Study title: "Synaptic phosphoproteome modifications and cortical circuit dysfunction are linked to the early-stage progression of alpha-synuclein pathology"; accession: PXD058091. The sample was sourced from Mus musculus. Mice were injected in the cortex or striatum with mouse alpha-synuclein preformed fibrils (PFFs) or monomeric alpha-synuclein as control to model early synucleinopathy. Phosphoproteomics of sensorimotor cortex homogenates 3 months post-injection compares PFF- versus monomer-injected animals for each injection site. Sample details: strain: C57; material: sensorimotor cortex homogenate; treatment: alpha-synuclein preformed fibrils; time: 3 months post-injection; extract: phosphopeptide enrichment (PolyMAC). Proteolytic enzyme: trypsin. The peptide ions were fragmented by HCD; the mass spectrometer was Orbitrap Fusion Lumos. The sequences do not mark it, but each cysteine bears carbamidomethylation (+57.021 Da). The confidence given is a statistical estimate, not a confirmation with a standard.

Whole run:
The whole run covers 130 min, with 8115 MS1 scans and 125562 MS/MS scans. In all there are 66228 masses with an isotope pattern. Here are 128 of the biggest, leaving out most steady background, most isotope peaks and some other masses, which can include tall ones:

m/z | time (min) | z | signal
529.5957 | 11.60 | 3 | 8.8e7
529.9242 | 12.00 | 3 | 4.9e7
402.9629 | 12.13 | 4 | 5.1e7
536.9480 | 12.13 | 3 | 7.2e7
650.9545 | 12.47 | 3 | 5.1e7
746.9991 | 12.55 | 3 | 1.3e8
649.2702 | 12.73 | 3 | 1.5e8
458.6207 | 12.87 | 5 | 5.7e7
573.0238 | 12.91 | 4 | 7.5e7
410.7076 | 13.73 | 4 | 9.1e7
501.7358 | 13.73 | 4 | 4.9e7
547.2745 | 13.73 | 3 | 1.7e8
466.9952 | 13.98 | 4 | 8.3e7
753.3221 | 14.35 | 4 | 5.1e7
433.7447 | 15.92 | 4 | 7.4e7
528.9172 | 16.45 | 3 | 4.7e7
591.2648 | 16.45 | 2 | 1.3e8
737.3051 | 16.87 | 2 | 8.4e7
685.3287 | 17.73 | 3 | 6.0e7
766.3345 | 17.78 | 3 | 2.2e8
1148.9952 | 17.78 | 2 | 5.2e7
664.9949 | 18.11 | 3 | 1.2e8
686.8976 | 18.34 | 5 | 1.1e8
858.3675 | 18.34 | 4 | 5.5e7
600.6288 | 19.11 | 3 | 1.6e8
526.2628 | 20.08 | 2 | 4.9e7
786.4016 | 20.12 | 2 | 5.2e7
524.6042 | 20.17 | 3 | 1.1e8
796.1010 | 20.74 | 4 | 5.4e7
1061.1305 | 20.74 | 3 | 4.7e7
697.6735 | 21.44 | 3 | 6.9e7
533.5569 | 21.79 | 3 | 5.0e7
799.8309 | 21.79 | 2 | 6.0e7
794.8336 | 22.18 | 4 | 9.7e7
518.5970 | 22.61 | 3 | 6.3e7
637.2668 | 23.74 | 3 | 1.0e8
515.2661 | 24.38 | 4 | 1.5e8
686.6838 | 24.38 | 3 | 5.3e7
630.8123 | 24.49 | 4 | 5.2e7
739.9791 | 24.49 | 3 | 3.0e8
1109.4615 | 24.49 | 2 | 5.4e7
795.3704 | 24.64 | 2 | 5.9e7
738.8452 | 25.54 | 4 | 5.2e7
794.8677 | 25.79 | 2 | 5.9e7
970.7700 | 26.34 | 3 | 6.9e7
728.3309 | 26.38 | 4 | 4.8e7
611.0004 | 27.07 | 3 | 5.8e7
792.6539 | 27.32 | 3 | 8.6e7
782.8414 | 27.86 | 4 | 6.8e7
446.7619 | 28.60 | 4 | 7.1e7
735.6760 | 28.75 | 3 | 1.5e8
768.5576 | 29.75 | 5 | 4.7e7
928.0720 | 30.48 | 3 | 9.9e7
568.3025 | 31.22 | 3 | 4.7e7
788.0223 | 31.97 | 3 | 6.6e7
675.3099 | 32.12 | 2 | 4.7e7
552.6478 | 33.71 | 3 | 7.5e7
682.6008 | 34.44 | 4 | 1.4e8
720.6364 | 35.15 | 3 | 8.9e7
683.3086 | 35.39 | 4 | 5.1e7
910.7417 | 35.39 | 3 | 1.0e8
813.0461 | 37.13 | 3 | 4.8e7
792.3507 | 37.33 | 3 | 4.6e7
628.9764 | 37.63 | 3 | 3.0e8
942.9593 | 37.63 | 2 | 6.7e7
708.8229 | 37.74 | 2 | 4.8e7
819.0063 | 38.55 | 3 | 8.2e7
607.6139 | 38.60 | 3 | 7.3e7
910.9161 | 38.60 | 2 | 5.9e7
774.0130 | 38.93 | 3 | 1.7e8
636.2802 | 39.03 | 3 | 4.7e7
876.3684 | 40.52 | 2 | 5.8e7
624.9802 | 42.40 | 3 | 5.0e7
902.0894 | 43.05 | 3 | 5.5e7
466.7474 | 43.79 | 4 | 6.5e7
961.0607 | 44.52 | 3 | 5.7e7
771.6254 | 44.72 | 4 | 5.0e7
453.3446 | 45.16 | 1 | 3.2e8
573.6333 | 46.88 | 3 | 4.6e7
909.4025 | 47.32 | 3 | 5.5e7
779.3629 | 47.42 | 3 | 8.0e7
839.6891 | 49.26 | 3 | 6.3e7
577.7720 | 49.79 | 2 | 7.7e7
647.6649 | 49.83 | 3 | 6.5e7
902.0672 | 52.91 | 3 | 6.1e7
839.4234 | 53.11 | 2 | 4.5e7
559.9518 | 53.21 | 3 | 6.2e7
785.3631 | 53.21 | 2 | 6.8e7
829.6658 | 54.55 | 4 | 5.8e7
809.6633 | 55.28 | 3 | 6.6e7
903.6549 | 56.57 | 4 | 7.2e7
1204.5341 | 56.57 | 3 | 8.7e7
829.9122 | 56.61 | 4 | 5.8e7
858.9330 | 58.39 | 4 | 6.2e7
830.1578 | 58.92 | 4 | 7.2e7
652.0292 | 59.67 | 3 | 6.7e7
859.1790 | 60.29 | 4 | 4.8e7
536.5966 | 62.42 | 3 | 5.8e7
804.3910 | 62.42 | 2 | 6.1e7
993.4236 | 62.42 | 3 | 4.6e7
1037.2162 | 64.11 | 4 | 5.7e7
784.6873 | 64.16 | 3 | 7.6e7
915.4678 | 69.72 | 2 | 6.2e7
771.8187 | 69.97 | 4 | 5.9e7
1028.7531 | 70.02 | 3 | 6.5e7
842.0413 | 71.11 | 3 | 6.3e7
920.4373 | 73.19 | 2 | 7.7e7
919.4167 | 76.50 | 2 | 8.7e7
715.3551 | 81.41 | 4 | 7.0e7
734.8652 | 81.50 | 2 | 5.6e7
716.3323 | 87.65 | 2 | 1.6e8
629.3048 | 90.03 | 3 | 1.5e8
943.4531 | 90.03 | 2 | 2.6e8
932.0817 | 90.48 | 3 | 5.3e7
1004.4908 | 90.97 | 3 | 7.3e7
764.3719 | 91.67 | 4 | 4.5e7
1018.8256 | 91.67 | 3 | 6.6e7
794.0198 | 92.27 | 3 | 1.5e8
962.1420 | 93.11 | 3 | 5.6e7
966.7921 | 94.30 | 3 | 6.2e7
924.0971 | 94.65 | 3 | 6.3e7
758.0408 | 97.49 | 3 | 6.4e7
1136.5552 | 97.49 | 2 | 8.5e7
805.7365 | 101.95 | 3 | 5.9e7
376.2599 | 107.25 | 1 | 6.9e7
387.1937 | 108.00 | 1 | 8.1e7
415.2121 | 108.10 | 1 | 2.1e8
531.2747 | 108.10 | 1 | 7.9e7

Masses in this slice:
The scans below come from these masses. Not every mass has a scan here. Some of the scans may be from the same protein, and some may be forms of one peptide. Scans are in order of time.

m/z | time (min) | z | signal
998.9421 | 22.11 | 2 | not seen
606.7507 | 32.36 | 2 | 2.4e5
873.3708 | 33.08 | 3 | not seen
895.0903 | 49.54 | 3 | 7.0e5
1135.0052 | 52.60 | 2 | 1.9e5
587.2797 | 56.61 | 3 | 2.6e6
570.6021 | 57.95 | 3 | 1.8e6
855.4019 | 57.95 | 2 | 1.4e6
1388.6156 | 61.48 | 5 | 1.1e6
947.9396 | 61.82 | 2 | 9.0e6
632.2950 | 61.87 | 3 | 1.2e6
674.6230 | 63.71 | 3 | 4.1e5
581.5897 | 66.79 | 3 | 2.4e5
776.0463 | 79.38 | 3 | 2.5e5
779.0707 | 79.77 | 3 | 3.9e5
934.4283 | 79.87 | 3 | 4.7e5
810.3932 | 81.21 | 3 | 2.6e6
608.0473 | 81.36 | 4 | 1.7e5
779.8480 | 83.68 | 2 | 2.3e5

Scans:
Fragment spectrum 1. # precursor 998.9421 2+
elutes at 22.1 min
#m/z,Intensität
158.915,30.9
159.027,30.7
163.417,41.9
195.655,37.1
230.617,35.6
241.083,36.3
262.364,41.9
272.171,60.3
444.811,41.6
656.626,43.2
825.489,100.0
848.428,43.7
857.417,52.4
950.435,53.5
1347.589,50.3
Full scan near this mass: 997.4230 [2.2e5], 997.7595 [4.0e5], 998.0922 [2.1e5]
Peak annotations: no assignments
Likeliest peptide: none found

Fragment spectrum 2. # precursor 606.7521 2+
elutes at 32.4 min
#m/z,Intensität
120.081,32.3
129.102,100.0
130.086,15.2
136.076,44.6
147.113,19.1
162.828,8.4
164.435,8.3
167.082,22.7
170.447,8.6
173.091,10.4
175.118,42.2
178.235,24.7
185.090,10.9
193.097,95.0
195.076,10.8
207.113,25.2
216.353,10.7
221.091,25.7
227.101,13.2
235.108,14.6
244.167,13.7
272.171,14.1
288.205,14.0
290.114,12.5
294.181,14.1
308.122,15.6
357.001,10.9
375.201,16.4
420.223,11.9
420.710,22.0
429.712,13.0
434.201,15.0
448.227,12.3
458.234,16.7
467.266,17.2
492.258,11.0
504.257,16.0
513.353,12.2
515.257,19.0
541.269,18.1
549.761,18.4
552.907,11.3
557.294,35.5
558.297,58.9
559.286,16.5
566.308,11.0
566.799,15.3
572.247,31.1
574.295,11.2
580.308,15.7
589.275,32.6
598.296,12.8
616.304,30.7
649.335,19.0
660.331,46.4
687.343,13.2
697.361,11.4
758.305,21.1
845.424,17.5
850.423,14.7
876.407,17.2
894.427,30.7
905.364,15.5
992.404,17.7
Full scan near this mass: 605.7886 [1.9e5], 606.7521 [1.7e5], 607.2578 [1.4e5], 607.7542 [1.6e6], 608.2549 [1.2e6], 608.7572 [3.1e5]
Peak annotations: y1 = 175.118, y3 = 375.201, y6 = 758.305, y7 = 905.364, y8 = 992.404, b2 = 221.091, b3 = 308.122, y4-H3PO4 = 458.234, y5-H3PO4 = 559.286, y6-H3PO4 = 660.331, y8-H3PO4 = 894.427, b3-H2O = 290.114, a2 = 193.097, imm(F) = 120.081, imm(Y) = 136.076
Likeliest peptide: GYSFTTT[Phospho]AER (prob. 95%); or GYSFTT[Phospho]TAER (prob. 5%)
Localization is not certain.
Source protein: Actin, cytoplasmic 2 (Actg1, P63260) (or a close relative)

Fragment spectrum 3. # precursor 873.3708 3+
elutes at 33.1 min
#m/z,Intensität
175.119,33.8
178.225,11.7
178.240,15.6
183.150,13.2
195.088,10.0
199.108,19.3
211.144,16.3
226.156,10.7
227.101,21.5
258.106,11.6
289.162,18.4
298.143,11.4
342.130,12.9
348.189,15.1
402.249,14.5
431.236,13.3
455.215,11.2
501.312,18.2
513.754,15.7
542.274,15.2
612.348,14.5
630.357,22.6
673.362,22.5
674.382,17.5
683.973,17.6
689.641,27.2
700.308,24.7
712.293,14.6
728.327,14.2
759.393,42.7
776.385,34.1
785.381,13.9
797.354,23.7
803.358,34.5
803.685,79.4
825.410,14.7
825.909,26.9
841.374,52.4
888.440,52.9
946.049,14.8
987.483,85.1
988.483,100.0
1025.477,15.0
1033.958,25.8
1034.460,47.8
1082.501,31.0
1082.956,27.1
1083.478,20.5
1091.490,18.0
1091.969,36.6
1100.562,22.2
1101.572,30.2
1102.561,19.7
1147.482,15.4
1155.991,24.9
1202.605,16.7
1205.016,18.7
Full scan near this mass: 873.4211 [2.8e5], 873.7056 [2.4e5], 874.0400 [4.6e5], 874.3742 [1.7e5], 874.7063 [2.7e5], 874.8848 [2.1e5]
Peak annotations: y1 = 175.119, y3 = 289.162, y4 = 402.249, y5 = 501.312, y6 = 630.357, y7 = 759.393, y8 = 888.440, y20^2+ = 1082.956, b2 = 211.144, y6-H2O = 612.348, y20-H3PO4^2+ = 1033.958, a2 = 183.150, y20-H3PO4^2+ 13C = 1034.460
Likeliest peptide: LPENGGNRAEDS[Phospho]SEGHEEEVLGGR (prob. 55%); or LPENGGNRAEDSS[Phospho]EGHEEEVLGGR (prob. 35%)
Localization is not certain.
Source protein: Receptor-type tyrosine-protein phosphatase-like N (Ptprn, Q60673)
Probable co-eluting peptide: LSDDNTIGQEEIQQR, 2+, precursor 873.42. Ions: y3 = 431.236, y5 = 673.362, y8 = 987.483, y9 = 1100.562

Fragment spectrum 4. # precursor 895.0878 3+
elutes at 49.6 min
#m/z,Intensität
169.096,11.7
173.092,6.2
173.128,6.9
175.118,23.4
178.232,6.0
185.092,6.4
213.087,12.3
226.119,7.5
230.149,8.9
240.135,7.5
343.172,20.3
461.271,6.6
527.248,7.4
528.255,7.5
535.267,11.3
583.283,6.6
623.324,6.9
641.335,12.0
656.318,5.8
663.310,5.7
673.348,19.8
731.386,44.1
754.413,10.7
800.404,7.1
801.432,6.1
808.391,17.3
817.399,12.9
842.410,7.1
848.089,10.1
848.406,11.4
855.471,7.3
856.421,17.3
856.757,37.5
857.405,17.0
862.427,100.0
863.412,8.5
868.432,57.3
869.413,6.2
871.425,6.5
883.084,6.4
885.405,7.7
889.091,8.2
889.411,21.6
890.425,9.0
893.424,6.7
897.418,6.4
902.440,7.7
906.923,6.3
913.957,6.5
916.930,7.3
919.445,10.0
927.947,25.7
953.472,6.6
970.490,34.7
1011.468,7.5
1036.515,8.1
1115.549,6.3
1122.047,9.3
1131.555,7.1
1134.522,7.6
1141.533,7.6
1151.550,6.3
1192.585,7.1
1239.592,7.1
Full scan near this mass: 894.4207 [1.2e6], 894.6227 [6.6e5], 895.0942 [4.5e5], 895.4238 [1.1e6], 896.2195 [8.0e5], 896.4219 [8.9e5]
Peak annotations: y1 = 175.118, y4 = 535.267, y6 = 731.386, y9 = 1151.550, y11^2+ = 663.310, b3 = 343.172, b5 = 528.255, b6 = 641.335, b7 = 754.413, b8 = 855.471, b9 = 970.490, b17^2+ = 893.424, y7-H3PO4 = 800.404, y9-NH3 = 1134.522, y15-H3PO4^2+ = 808.391, y21-H3PO4^2+ = 1122.047, b6-H2O = 623.324, b9-NH3 = 953.472, b18-H3PO4^2+ = 927.947, precursor-H3PO4^3+ = 862.427, precursor-H2O^3+ = 889.091, precursor-NH3^3+ = 889.411, int. SP = 185.092
Likeliest peptide: RADANLLTDTGTESSPRS[Phospho]PVCSLR (prob. 90%)
Source protein: Exosome complex component RRP46 (Exosc5, Q9CRA8)

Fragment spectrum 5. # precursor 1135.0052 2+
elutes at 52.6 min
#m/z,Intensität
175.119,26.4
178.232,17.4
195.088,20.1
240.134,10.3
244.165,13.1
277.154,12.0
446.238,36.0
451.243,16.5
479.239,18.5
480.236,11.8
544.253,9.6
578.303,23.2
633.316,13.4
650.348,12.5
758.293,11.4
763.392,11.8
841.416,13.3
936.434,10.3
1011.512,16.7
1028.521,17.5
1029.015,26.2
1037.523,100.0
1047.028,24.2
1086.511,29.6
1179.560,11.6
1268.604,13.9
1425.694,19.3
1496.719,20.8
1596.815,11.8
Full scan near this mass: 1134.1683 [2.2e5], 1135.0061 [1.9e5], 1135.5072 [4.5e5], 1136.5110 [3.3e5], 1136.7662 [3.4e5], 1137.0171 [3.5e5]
Peak annotations: y1 = 175.119, y4 = 446.238, b2 = 195.088, b6 = 479.239, b7 = 578.303, b9 = 763.392, a6 = 451.243
Likeliest peptide: HGGGGIVANLS[Phospho]EQS[Phospho]LKDGVDR (prob. 90%)
Source protein: Protein phosphatase 1 regulatory subunit 7 (Ppp1r7, Q3UM45)

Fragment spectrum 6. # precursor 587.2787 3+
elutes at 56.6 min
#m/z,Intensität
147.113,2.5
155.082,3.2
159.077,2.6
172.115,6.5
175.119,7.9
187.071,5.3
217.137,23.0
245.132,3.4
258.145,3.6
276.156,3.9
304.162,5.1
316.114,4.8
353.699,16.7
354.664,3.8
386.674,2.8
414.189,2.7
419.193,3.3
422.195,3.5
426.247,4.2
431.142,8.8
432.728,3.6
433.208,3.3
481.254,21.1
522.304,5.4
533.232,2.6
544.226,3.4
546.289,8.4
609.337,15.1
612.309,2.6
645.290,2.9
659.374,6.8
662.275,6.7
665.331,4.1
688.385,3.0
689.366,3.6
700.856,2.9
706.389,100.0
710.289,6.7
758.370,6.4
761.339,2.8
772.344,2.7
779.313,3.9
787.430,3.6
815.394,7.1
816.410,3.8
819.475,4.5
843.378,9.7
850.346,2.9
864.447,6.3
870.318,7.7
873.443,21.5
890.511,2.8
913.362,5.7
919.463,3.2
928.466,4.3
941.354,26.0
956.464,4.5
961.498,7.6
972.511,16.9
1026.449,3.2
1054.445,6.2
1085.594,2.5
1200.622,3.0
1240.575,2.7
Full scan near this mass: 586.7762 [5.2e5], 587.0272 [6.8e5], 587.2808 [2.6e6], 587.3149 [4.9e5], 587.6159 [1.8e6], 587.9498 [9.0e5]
Peak annotations: y1 = 175.119, y4 = 522.304, y5 = 609.337, y6 = 706.389, y6^2+ = 353.699, y7 = 819.475, y8 = 890.511, b6 = 710.289, b7 = 870.318, b8 = 941.354, b9 = 1054.445, y6-H2O = 688.385, y6-NH3 = 689.366, b4-H3PO4 = 426.247, b6-H3PO4 = 612.309, b7-H3PO4 = 772.344, b7-H3PO4^2+ = 386.674, b8-H3PO4 = 843.378, b8-H3PO4^2+ = 422.195, b9-H3PO4 = 956.464, a8 = 913.362, a9 = 1026.449, int. SA = 159.077, int. GE = 187.071, int. SIG = 258.145, int. PSAY = 419.193
Likeliest peptide: S[Phospho]RSIGECALPSAYIR (prob. 50%); or SRS[Phospho]IGECALPSAYIR (prob. 50%)
Localization is not certain.
Source protein: Garnl1 protein (Ralgapa1, B7ZNA3)

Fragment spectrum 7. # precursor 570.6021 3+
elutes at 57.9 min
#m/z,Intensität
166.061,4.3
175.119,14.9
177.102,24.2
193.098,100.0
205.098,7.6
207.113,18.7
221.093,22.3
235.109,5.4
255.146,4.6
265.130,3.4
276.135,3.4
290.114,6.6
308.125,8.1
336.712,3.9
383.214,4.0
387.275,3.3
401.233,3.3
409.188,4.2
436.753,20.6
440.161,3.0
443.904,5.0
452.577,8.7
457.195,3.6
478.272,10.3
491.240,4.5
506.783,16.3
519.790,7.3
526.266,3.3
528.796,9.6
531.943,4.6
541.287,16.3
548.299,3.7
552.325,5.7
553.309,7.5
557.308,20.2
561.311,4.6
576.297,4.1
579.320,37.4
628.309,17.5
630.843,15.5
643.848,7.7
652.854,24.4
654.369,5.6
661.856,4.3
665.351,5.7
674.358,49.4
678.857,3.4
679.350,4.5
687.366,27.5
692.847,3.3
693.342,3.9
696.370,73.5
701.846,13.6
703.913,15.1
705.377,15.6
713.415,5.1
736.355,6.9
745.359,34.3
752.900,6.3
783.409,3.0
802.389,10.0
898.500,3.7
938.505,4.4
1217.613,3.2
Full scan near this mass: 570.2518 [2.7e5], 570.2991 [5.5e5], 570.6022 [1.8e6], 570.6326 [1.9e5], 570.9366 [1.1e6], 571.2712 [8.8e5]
Relative to scan 2, this peptide measures about 497.29 Da heavier. Recurring here: that scan's b2, b3 and y1.
Peak annotations: y1 = 175.119, y3 = 387.275, y5^2+ = 336.712, y6^2+ = 401.233, y7^2+ = 436.753, y10^2+ = 628.309, y11^2+ = 701.846, y12^2+ = 745.359, b2 = 221.093, b3 = 308.125, y8-H3PO4^2+ = 478.272, y9-H3PO4^2+ = 528.796, y10-H3PO4^2+ = 579.320, y11-H3PO4^2+ = 652.854, y12-H3PO4^2+ = 696.370, y12-H2O^2+ = 736.355, b3-H2O = 290.114, a2 = 193.098, int. SF-CO = 207.113, int. SF = 235.109
Likeliest peptide: GYSFTTT[Phospho]AEREIVR (prob. 90%); or GYSFTT[Phospho]TAEREIVR (prob. 10%)
Localization is not certain.
Source protein: Actin, cytoplasmic 2 (Actg1, P63260) (or a close relative)

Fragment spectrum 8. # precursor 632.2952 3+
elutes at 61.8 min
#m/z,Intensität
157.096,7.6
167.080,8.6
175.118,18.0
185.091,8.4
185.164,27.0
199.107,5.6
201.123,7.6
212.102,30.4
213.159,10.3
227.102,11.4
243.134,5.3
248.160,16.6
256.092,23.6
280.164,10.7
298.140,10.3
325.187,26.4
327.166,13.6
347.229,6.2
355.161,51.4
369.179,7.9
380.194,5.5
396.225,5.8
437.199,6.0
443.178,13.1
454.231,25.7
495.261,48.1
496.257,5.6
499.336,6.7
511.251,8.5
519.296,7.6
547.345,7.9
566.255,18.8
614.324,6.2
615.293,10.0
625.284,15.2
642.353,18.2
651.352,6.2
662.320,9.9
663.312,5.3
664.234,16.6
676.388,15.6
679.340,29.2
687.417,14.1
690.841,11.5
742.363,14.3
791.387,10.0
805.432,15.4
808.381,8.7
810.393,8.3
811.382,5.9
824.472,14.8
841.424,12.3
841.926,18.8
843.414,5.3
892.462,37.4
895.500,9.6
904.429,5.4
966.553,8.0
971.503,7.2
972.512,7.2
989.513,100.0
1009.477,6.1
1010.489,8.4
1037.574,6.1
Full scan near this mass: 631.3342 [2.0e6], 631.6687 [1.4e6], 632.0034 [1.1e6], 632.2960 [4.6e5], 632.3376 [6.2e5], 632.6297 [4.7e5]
Peak annotations: y2 = 248.160, y3 = 347.229, y5 = 547.345, y6 = 676.388, y7 = 805.432, y8 = 892.462, y9 = 989.513, y9^2+ = 495.261, b6 = 664.234, y9-H2O = 971.503, b3-H3PO4 = 256.092, b4-H3PO4 = 355.161, b6-H3PO4 = 566.255, b7-H3PO4 = 679.340, b8-H3PO4 = 808.381, int. PS-CO = 157.096, int. PS-H2O = 167.080, int. PS = 185.091, int. LV-CO = 185.164, int. EP-CO = 199.107, int. SL = 201.123, int. PN = 212.102, int. LV = 213.159, int. EP = 227.102, int. LE = 243.134, int. PNL = 325.187, int. EPSE = 443.178, int. PNLE = 454.231, y9-H2O 13C = 972.512
Likeliest peptide: ADS[Phospho]VPNLEPSEESLVTK (prob. 99%)
Source protein: Endoplasmic reticulum junction formation protein lunapark (Lnpk, Q7TQ95)

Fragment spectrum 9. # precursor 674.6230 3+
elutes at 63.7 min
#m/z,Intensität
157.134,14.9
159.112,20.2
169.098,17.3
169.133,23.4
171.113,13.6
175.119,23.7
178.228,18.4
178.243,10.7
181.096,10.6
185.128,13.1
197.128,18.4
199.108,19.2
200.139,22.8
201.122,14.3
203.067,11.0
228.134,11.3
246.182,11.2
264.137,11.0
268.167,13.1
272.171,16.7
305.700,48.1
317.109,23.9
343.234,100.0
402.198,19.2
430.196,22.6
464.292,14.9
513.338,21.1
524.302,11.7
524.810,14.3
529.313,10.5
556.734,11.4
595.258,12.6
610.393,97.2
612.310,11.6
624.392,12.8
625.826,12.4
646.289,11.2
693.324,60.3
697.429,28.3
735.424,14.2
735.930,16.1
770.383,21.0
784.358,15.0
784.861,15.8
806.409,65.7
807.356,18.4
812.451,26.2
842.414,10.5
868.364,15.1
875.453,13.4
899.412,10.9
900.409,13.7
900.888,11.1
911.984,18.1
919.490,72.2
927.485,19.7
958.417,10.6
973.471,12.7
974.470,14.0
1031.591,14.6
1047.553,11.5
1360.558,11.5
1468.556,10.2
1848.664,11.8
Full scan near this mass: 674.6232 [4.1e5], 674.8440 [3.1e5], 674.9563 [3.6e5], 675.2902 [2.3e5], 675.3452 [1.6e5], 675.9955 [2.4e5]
Peak annotations: y2 = 246.182, y3 = 343.234, y5 = 513.338, y6 = 610.393, y6^2+ = 305.700, y7 = 697.429, y8 = 812.451, y9 = 927.485, b2 = 200.139, b5-H3PO4 = 529.313, b8-H3PO4 = 868.364, b14-H3PO4 = 1468.556, int. PGL = 268.167
Likeliest peptide: AKFS[Phospho]IGS[Phospho]DEDDSPGLPVK (prob. 99%)
Source protein: Anion exchange protein 3 (Slc4a3, P16283)

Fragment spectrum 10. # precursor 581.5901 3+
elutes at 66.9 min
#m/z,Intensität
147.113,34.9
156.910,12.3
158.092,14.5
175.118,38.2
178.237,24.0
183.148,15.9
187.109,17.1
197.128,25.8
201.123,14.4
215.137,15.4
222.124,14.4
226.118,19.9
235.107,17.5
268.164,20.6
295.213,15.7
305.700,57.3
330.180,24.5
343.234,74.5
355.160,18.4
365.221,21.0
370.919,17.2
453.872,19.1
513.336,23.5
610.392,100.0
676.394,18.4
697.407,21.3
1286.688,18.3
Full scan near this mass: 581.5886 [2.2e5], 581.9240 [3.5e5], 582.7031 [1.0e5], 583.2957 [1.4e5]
Relative to scan 9, this peptide measures about 279.10 Da lighter. The peaks in common include scan 9's y3, y5, y6 and y6^2+.
Peak annotations: y1 = 147.113, y3 = 343.234, y5 = 513.336, y6 = 610.392, y6^2+ = 305.700, b2 = 235.107, b3-H2O = 330.180, int. PV = 197.128, int. SI = 201.123, int. PGL = 268.164, int. PGLP = 365.221
Likeliest peptide: FSIGSDEDDS[Phospho]PGLPVK (prob. 55%); or FSIGS[Phospho]DEDDSPGLPVK (prob. 30%)
Localization is not certain.
Source protein: Anion exchange protein 3 (Slc4a3, P16283)

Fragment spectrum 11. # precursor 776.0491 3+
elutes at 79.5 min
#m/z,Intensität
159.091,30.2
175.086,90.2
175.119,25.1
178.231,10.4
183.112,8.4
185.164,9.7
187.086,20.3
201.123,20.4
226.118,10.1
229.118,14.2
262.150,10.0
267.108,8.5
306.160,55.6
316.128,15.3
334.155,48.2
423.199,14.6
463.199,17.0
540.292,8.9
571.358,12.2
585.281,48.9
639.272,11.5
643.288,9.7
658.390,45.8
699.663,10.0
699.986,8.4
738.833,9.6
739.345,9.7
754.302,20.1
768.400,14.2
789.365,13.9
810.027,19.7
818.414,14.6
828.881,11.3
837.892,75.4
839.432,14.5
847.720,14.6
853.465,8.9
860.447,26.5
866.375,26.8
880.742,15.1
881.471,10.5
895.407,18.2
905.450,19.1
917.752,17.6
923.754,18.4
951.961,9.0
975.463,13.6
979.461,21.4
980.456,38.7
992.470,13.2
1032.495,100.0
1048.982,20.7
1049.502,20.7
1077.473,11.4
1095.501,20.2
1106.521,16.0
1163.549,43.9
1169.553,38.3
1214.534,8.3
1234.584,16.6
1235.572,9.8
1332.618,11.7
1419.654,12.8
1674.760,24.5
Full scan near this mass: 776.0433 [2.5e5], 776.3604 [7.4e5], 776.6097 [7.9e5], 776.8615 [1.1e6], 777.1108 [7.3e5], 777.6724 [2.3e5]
Peak annotations: y1 = 175.119, y2 = 262.150, y5 = 571.358, y6 = 658.390, y7 = 818.414, y8 = 905.450, y9 = 992.470, y10 = 1049.502, y11 = 1106.521, y12 = 1163.549, y13 = 1234.584, b8 = 866.375, b9 = 979.461, y9-NH3 = 975.463, b6-H3PO4 = 540.292, b8-H3PO4 = 768.400, b9-H3PO4 = 881.471
Likeliest peptide: GRSGS[Phospho]IVELLAGGGSSCSPVLSR (prob. 60%); or GRS[Phospho]GSIVELLAGGGSSCSPVLSR (prob. 40%)
Localization is not certain.
Source protein: Huntingtin (Htt, P42859)
Probable co-eluting peptide: FWEVISDEHGIDPTGSYHGDSDLQLER, 4+, precursor 776.36. Ions: b2 = 334.155, b3 = 463.199, y7 = 860.447, y9 = 1032.495, y10 = 1169.553, y11 = 1332.618, y12 = 1419.654, y15 = 1674.760

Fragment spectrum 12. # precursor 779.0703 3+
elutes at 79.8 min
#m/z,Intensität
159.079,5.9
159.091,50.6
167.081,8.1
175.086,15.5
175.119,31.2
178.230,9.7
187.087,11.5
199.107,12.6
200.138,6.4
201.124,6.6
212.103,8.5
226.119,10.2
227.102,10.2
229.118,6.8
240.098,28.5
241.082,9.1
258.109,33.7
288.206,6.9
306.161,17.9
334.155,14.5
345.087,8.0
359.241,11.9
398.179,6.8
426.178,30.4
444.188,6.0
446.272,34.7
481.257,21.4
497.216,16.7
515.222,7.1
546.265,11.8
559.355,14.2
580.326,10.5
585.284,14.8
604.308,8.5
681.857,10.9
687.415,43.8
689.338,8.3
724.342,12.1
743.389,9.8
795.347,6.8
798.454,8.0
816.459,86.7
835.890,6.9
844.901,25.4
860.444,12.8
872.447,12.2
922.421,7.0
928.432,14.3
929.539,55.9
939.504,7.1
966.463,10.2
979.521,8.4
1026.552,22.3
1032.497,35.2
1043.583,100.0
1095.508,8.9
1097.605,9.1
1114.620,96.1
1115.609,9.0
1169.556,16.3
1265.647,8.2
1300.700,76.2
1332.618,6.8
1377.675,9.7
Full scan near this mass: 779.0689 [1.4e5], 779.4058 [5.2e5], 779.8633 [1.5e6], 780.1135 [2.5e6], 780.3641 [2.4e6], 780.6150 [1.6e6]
Peak annotations: y1 = 175.119, y2 = 288.206, y3 = 359.241, y4 = 446.272, y6 = 687.415, y10^2+ = 580.326, y17^2+ = 939.504, b2 = 200.138, b17-H2O^2+ = 872.447, imm(W) = 159.091
Likeliest peptide: AKNGSWAAGYGIWNTAIQSAIR (prob. 90%)
Source protein: Arylsulfatase J (Arsj, Q8BM89)
Probable co-eluting peptide: FWEVISDEHGIDPTGTYHGDSDLQLER, 4+, precursor 779.86. Ions: b2 = 334.155, y7 = 860.444, y9 = 1032.497, y10 = 1169.556, y11 = 1332.618

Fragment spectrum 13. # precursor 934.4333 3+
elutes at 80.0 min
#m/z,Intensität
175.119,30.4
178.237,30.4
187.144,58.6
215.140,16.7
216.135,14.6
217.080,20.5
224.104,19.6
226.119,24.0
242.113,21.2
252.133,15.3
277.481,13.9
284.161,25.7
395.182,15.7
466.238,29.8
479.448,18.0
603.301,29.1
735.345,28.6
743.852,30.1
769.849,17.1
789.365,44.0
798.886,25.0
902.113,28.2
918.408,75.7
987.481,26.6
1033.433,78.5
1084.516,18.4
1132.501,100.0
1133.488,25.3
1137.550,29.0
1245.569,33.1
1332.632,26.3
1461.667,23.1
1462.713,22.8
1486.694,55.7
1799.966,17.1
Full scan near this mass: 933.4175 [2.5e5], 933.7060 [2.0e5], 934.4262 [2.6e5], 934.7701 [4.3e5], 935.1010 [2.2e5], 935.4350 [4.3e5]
Peak annotations: y1 = 175.119, y4 = 466.238, y5 = 603.301, y7 = 789.365, y7^2+ = 395.182, y8 = 918.408, y9 = 1033.433, y10 = 1132.501, y12 = 1332.632, y14 = 1486.694, y14^2+ = 743.852, b2 = 215.140, b13^2+ = 735.345, b3-H3PO4 = 284.161, b14-H2O^2+ = 769.849, a2 = 187.144, int. SK = 216.135, int. DT = 217.080, int. PGS-H2O = 224.104, int. QP = 226.119, int. PGS = 242.113
Likeliest peptide: TLS[Phospho]FDTSKLNQPGSIVDEGEHSFGR (prob. 55%); or TLSFDTS[Phospho]KLNQPGSIVDEGEHSFGR (prob. 30%); or TLSFDT[Phospho]SKLNQPGSIVDEGEHSFGR (prob. 15%)
Localization is not certain.
Source protein: Rab11 family-interacting protein 2 (Rab11fip2, G3XA57)

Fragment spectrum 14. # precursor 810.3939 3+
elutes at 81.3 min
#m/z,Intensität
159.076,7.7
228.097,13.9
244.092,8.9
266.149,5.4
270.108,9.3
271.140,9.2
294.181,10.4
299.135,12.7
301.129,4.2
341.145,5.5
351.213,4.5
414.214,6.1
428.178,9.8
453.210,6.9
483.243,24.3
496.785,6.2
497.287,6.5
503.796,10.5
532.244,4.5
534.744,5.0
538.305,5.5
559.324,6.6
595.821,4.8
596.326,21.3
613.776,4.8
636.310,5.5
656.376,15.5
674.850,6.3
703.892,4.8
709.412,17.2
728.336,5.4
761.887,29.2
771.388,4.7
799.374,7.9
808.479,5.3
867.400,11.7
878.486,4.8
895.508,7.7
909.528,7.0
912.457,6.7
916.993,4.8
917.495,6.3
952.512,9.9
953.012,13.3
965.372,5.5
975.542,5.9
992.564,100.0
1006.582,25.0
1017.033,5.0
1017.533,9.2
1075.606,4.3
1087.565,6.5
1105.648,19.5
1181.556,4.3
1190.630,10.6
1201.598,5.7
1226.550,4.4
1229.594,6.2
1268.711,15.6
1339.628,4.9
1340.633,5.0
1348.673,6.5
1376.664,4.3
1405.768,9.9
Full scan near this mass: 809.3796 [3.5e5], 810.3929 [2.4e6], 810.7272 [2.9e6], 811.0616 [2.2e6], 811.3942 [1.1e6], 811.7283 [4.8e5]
Peak annotations: y5 = 483.243, y6 = 596.326, y7 = 709.412, y8 = 808.479, y9 = 895.508, y10 = 992.564, y10^2+ = 496.785, y11 = 1105.648, y12 = 1268.711, y13 = 1405.768, y17^2+ = 916.993, y18^2+ = 952.512, y19^2+ = 1017.033, b2 = 159.076, y9-NH3 = 878.486, y10-NH3 = 975.542, b3-H3PO4 = 228.097, b4-H3PO4 = 299.135, b5-H3PO4 = 428.178, b11-H3PO4^2+ = 532.244, b12-H3PO4 = 1226.550, b12-H3PO4^2+ = 613.776, b13-H3PO4 = 1339.628, int. NE = 244.092, int. HY = 301.129, int. IHY = 414.214, y10^2+ 13C = 497.287, y17^2+ 13C = 917.495, y18^2+ 13C = 953.012, y19^2+ 13C = 1017.533, b13-H3PO4 13C = 1340.633
Likeliest peptide: SAS[Phospho]AEAANEIHYIPSVLIGGHGR (prob. 85%); or S[Phospho]ASAEAANEIHYIPSVLIGGHGR (prob. 10%)
Localization is not certain.
Source protein: Astrotactin-1 (Astn1, Q61137)

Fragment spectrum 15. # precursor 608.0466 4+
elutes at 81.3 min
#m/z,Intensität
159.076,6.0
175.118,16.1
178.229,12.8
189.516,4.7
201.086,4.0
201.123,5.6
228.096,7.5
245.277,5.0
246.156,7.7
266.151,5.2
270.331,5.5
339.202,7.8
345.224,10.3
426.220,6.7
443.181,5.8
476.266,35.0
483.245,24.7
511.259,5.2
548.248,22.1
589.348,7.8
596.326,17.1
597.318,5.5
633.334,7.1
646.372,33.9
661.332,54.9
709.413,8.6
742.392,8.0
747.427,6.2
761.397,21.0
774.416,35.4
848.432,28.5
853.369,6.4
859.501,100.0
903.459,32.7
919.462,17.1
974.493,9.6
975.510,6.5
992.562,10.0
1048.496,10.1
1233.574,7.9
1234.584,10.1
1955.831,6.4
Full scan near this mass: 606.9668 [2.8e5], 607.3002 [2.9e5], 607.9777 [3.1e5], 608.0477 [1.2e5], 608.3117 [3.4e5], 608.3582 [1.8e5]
Peak annotations: y1 = 175.118, y4 = 426.220, y5 = 483.245, y6 = 596.326, y7 = 709.413, y10 = 992.562, b2 = 159.076, y19-NH3^2+ = 1048.496, b3-H2O = 228.096
Likeliest peptide: SASAEAANEIHY[Phospho]IPSVLIGGHGR (prob. 45%); or SAS[Phospho]AEAANEIHYIPSVLIGGHGR (prob. 35%)
Localization is not certain.
Source protein: Astrotactin-1 (Astn1, Q61137)
Probable co-eluting peptide: RFDEILEASDGIMVAR, 3+, precursor 607.98. Ions: y2 = 246.156, y3 = 345.224, y4 = 476.266, b4 = 548.248, y5 = 589.348, y6 = 646.372, b5 = 661.332, y7 = 761.397, b6 = 774.416, y8 = 848.432, b7 = 903.459, y9 = 919.462, b8 = 974.493, b11 = 1233.574

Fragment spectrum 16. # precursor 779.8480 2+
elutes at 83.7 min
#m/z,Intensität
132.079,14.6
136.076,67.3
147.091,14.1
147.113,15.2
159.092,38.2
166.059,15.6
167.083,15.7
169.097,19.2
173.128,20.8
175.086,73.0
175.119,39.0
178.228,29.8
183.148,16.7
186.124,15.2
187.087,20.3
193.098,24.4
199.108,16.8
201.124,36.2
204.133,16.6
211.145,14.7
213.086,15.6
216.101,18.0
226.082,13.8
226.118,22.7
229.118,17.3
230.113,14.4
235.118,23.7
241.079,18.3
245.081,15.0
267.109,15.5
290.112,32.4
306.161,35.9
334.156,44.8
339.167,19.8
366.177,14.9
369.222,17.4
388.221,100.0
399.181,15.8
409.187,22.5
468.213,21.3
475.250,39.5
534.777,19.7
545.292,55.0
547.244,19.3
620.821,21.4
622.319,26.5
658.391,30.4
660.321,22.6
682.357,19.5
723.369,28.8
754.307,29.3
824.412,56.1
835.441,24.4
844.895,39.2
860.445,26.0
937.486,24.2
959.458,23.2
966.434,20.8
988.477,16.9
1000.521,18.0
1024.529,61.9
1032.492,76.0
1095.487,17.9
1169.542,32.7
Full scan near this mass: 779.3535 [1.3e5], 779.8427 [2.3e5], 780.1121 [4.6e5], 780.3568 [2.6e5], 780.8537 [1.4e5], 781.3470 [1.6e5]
Peak annotations: y1 = 147.113, y2 = 204.133, y4 = 388.221, y5 = 475.250, y6 = 622.319, y7 = 723.369, y8 = 824.412, y9 = 937.486, y10 = 1024.529, y2-H2O = 186.124, y12-H3PO4^2+ = 620.821, b3-H3PO4 = 290.112, a2 = 193.098, imm(Y) = 136.076
Likeliest peptide: GYS[Phospho]FSLTTFSPSGK (prob. 98%)
Source protein: Proteasome subunit alpha type-2 (Psma2, P49722)

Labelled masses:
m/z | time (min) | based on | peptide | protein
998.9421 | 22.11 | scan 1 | unknown | -
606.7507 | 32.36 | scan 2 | GYSFTTT[Phospho]AER (site uncertain) | Actg1 (or a close relative)
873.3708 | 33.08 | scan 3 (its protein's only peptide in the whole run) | LPENGGNRAEDS[Phospho]SEGHEEEVLGGR (site uncertain) | Ptprn (rests on one peptide)
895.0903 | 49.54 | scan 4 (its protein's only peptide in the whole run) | RADANLLTDTGTESSPRS[Phospho]PVCSLR | Exosc5 (rests on one peptide)
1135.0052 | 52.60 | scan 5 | HGGGGIVANLS[Phospho]EQS[Phospho]LKDGVDR | Ppp1r7
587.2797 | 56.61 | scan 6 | S[Phospho]RSIGECALPSAYIR (site uncertain) | Ralgapa1
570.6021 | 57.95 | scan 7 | GYSFTTT[Phospho]AEREIVR (site uncertain) | Actg1 (or a close relative)
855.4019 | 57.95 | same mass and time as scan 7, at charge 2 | GYSFTTT[Phospho]AEREIVR (site uncertain) | Actg1 (or a close relative)
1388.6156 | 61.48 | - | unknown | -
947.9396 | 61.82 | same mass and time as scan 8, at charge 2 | ADS[Phospho]VPNLEPSEESLVTK | Lnpk
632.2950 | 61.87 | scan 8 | ADS[Phospho]VPNLEPSEESLVTK | Lnpk
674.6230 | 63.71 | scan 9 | AKFS[Phospho]IGS[Phospho]DEDDSPGLPVK | Slc4a3
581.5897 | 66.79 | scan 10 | FSIGSDEDDS[Phospho]PGLPVK (site uncertain) | Slc4a3
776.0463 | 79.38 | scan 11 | GRSGS[Phospho]IVELLAGGGSSCSPVLSR (site uncertain) | Htt
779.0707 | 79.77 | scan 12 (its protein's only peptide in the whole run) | AKNGSWAAGYGIWNTAIQSAIR | Arsj (rests on one peptide)
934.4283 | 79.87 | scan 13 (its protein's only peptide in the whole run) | TLS[Phospho]FDTSKLNQPGSIVDEGEHSFGR (site uncertain) | Rab11fip2 (rests on one peptide)
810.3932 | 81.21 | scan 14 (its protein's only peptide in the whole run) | SAS[Phospho]AEAANEIHYIPSVLIGGHGR (site uncertain) | Astn1 (rests on one peptide)
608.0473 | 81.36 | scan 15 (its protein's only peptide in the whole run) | SASAEAANEIHY[Phospho]IPSVLIGGHGR (site uncertain) | Astn1 (rests on one peptide)
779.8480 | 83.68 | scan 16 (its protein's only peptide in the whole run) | GYS[Phospho]FSLTTFSPSGK | Psma2 (rests on one peptide)

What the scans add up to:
- Scans 2 and 7: 2 peptides of Actin, cytoplasmic 2 (Actg1, P63260). These scans cover residues 197-210 of its 375 residues. Each could also come from a close relative.
- Scans 9 and 10: 2 peptides of Anion exchange protein 3 (Slc4a3, P16283). These scans cover residues 164-181 of its 1227 residues.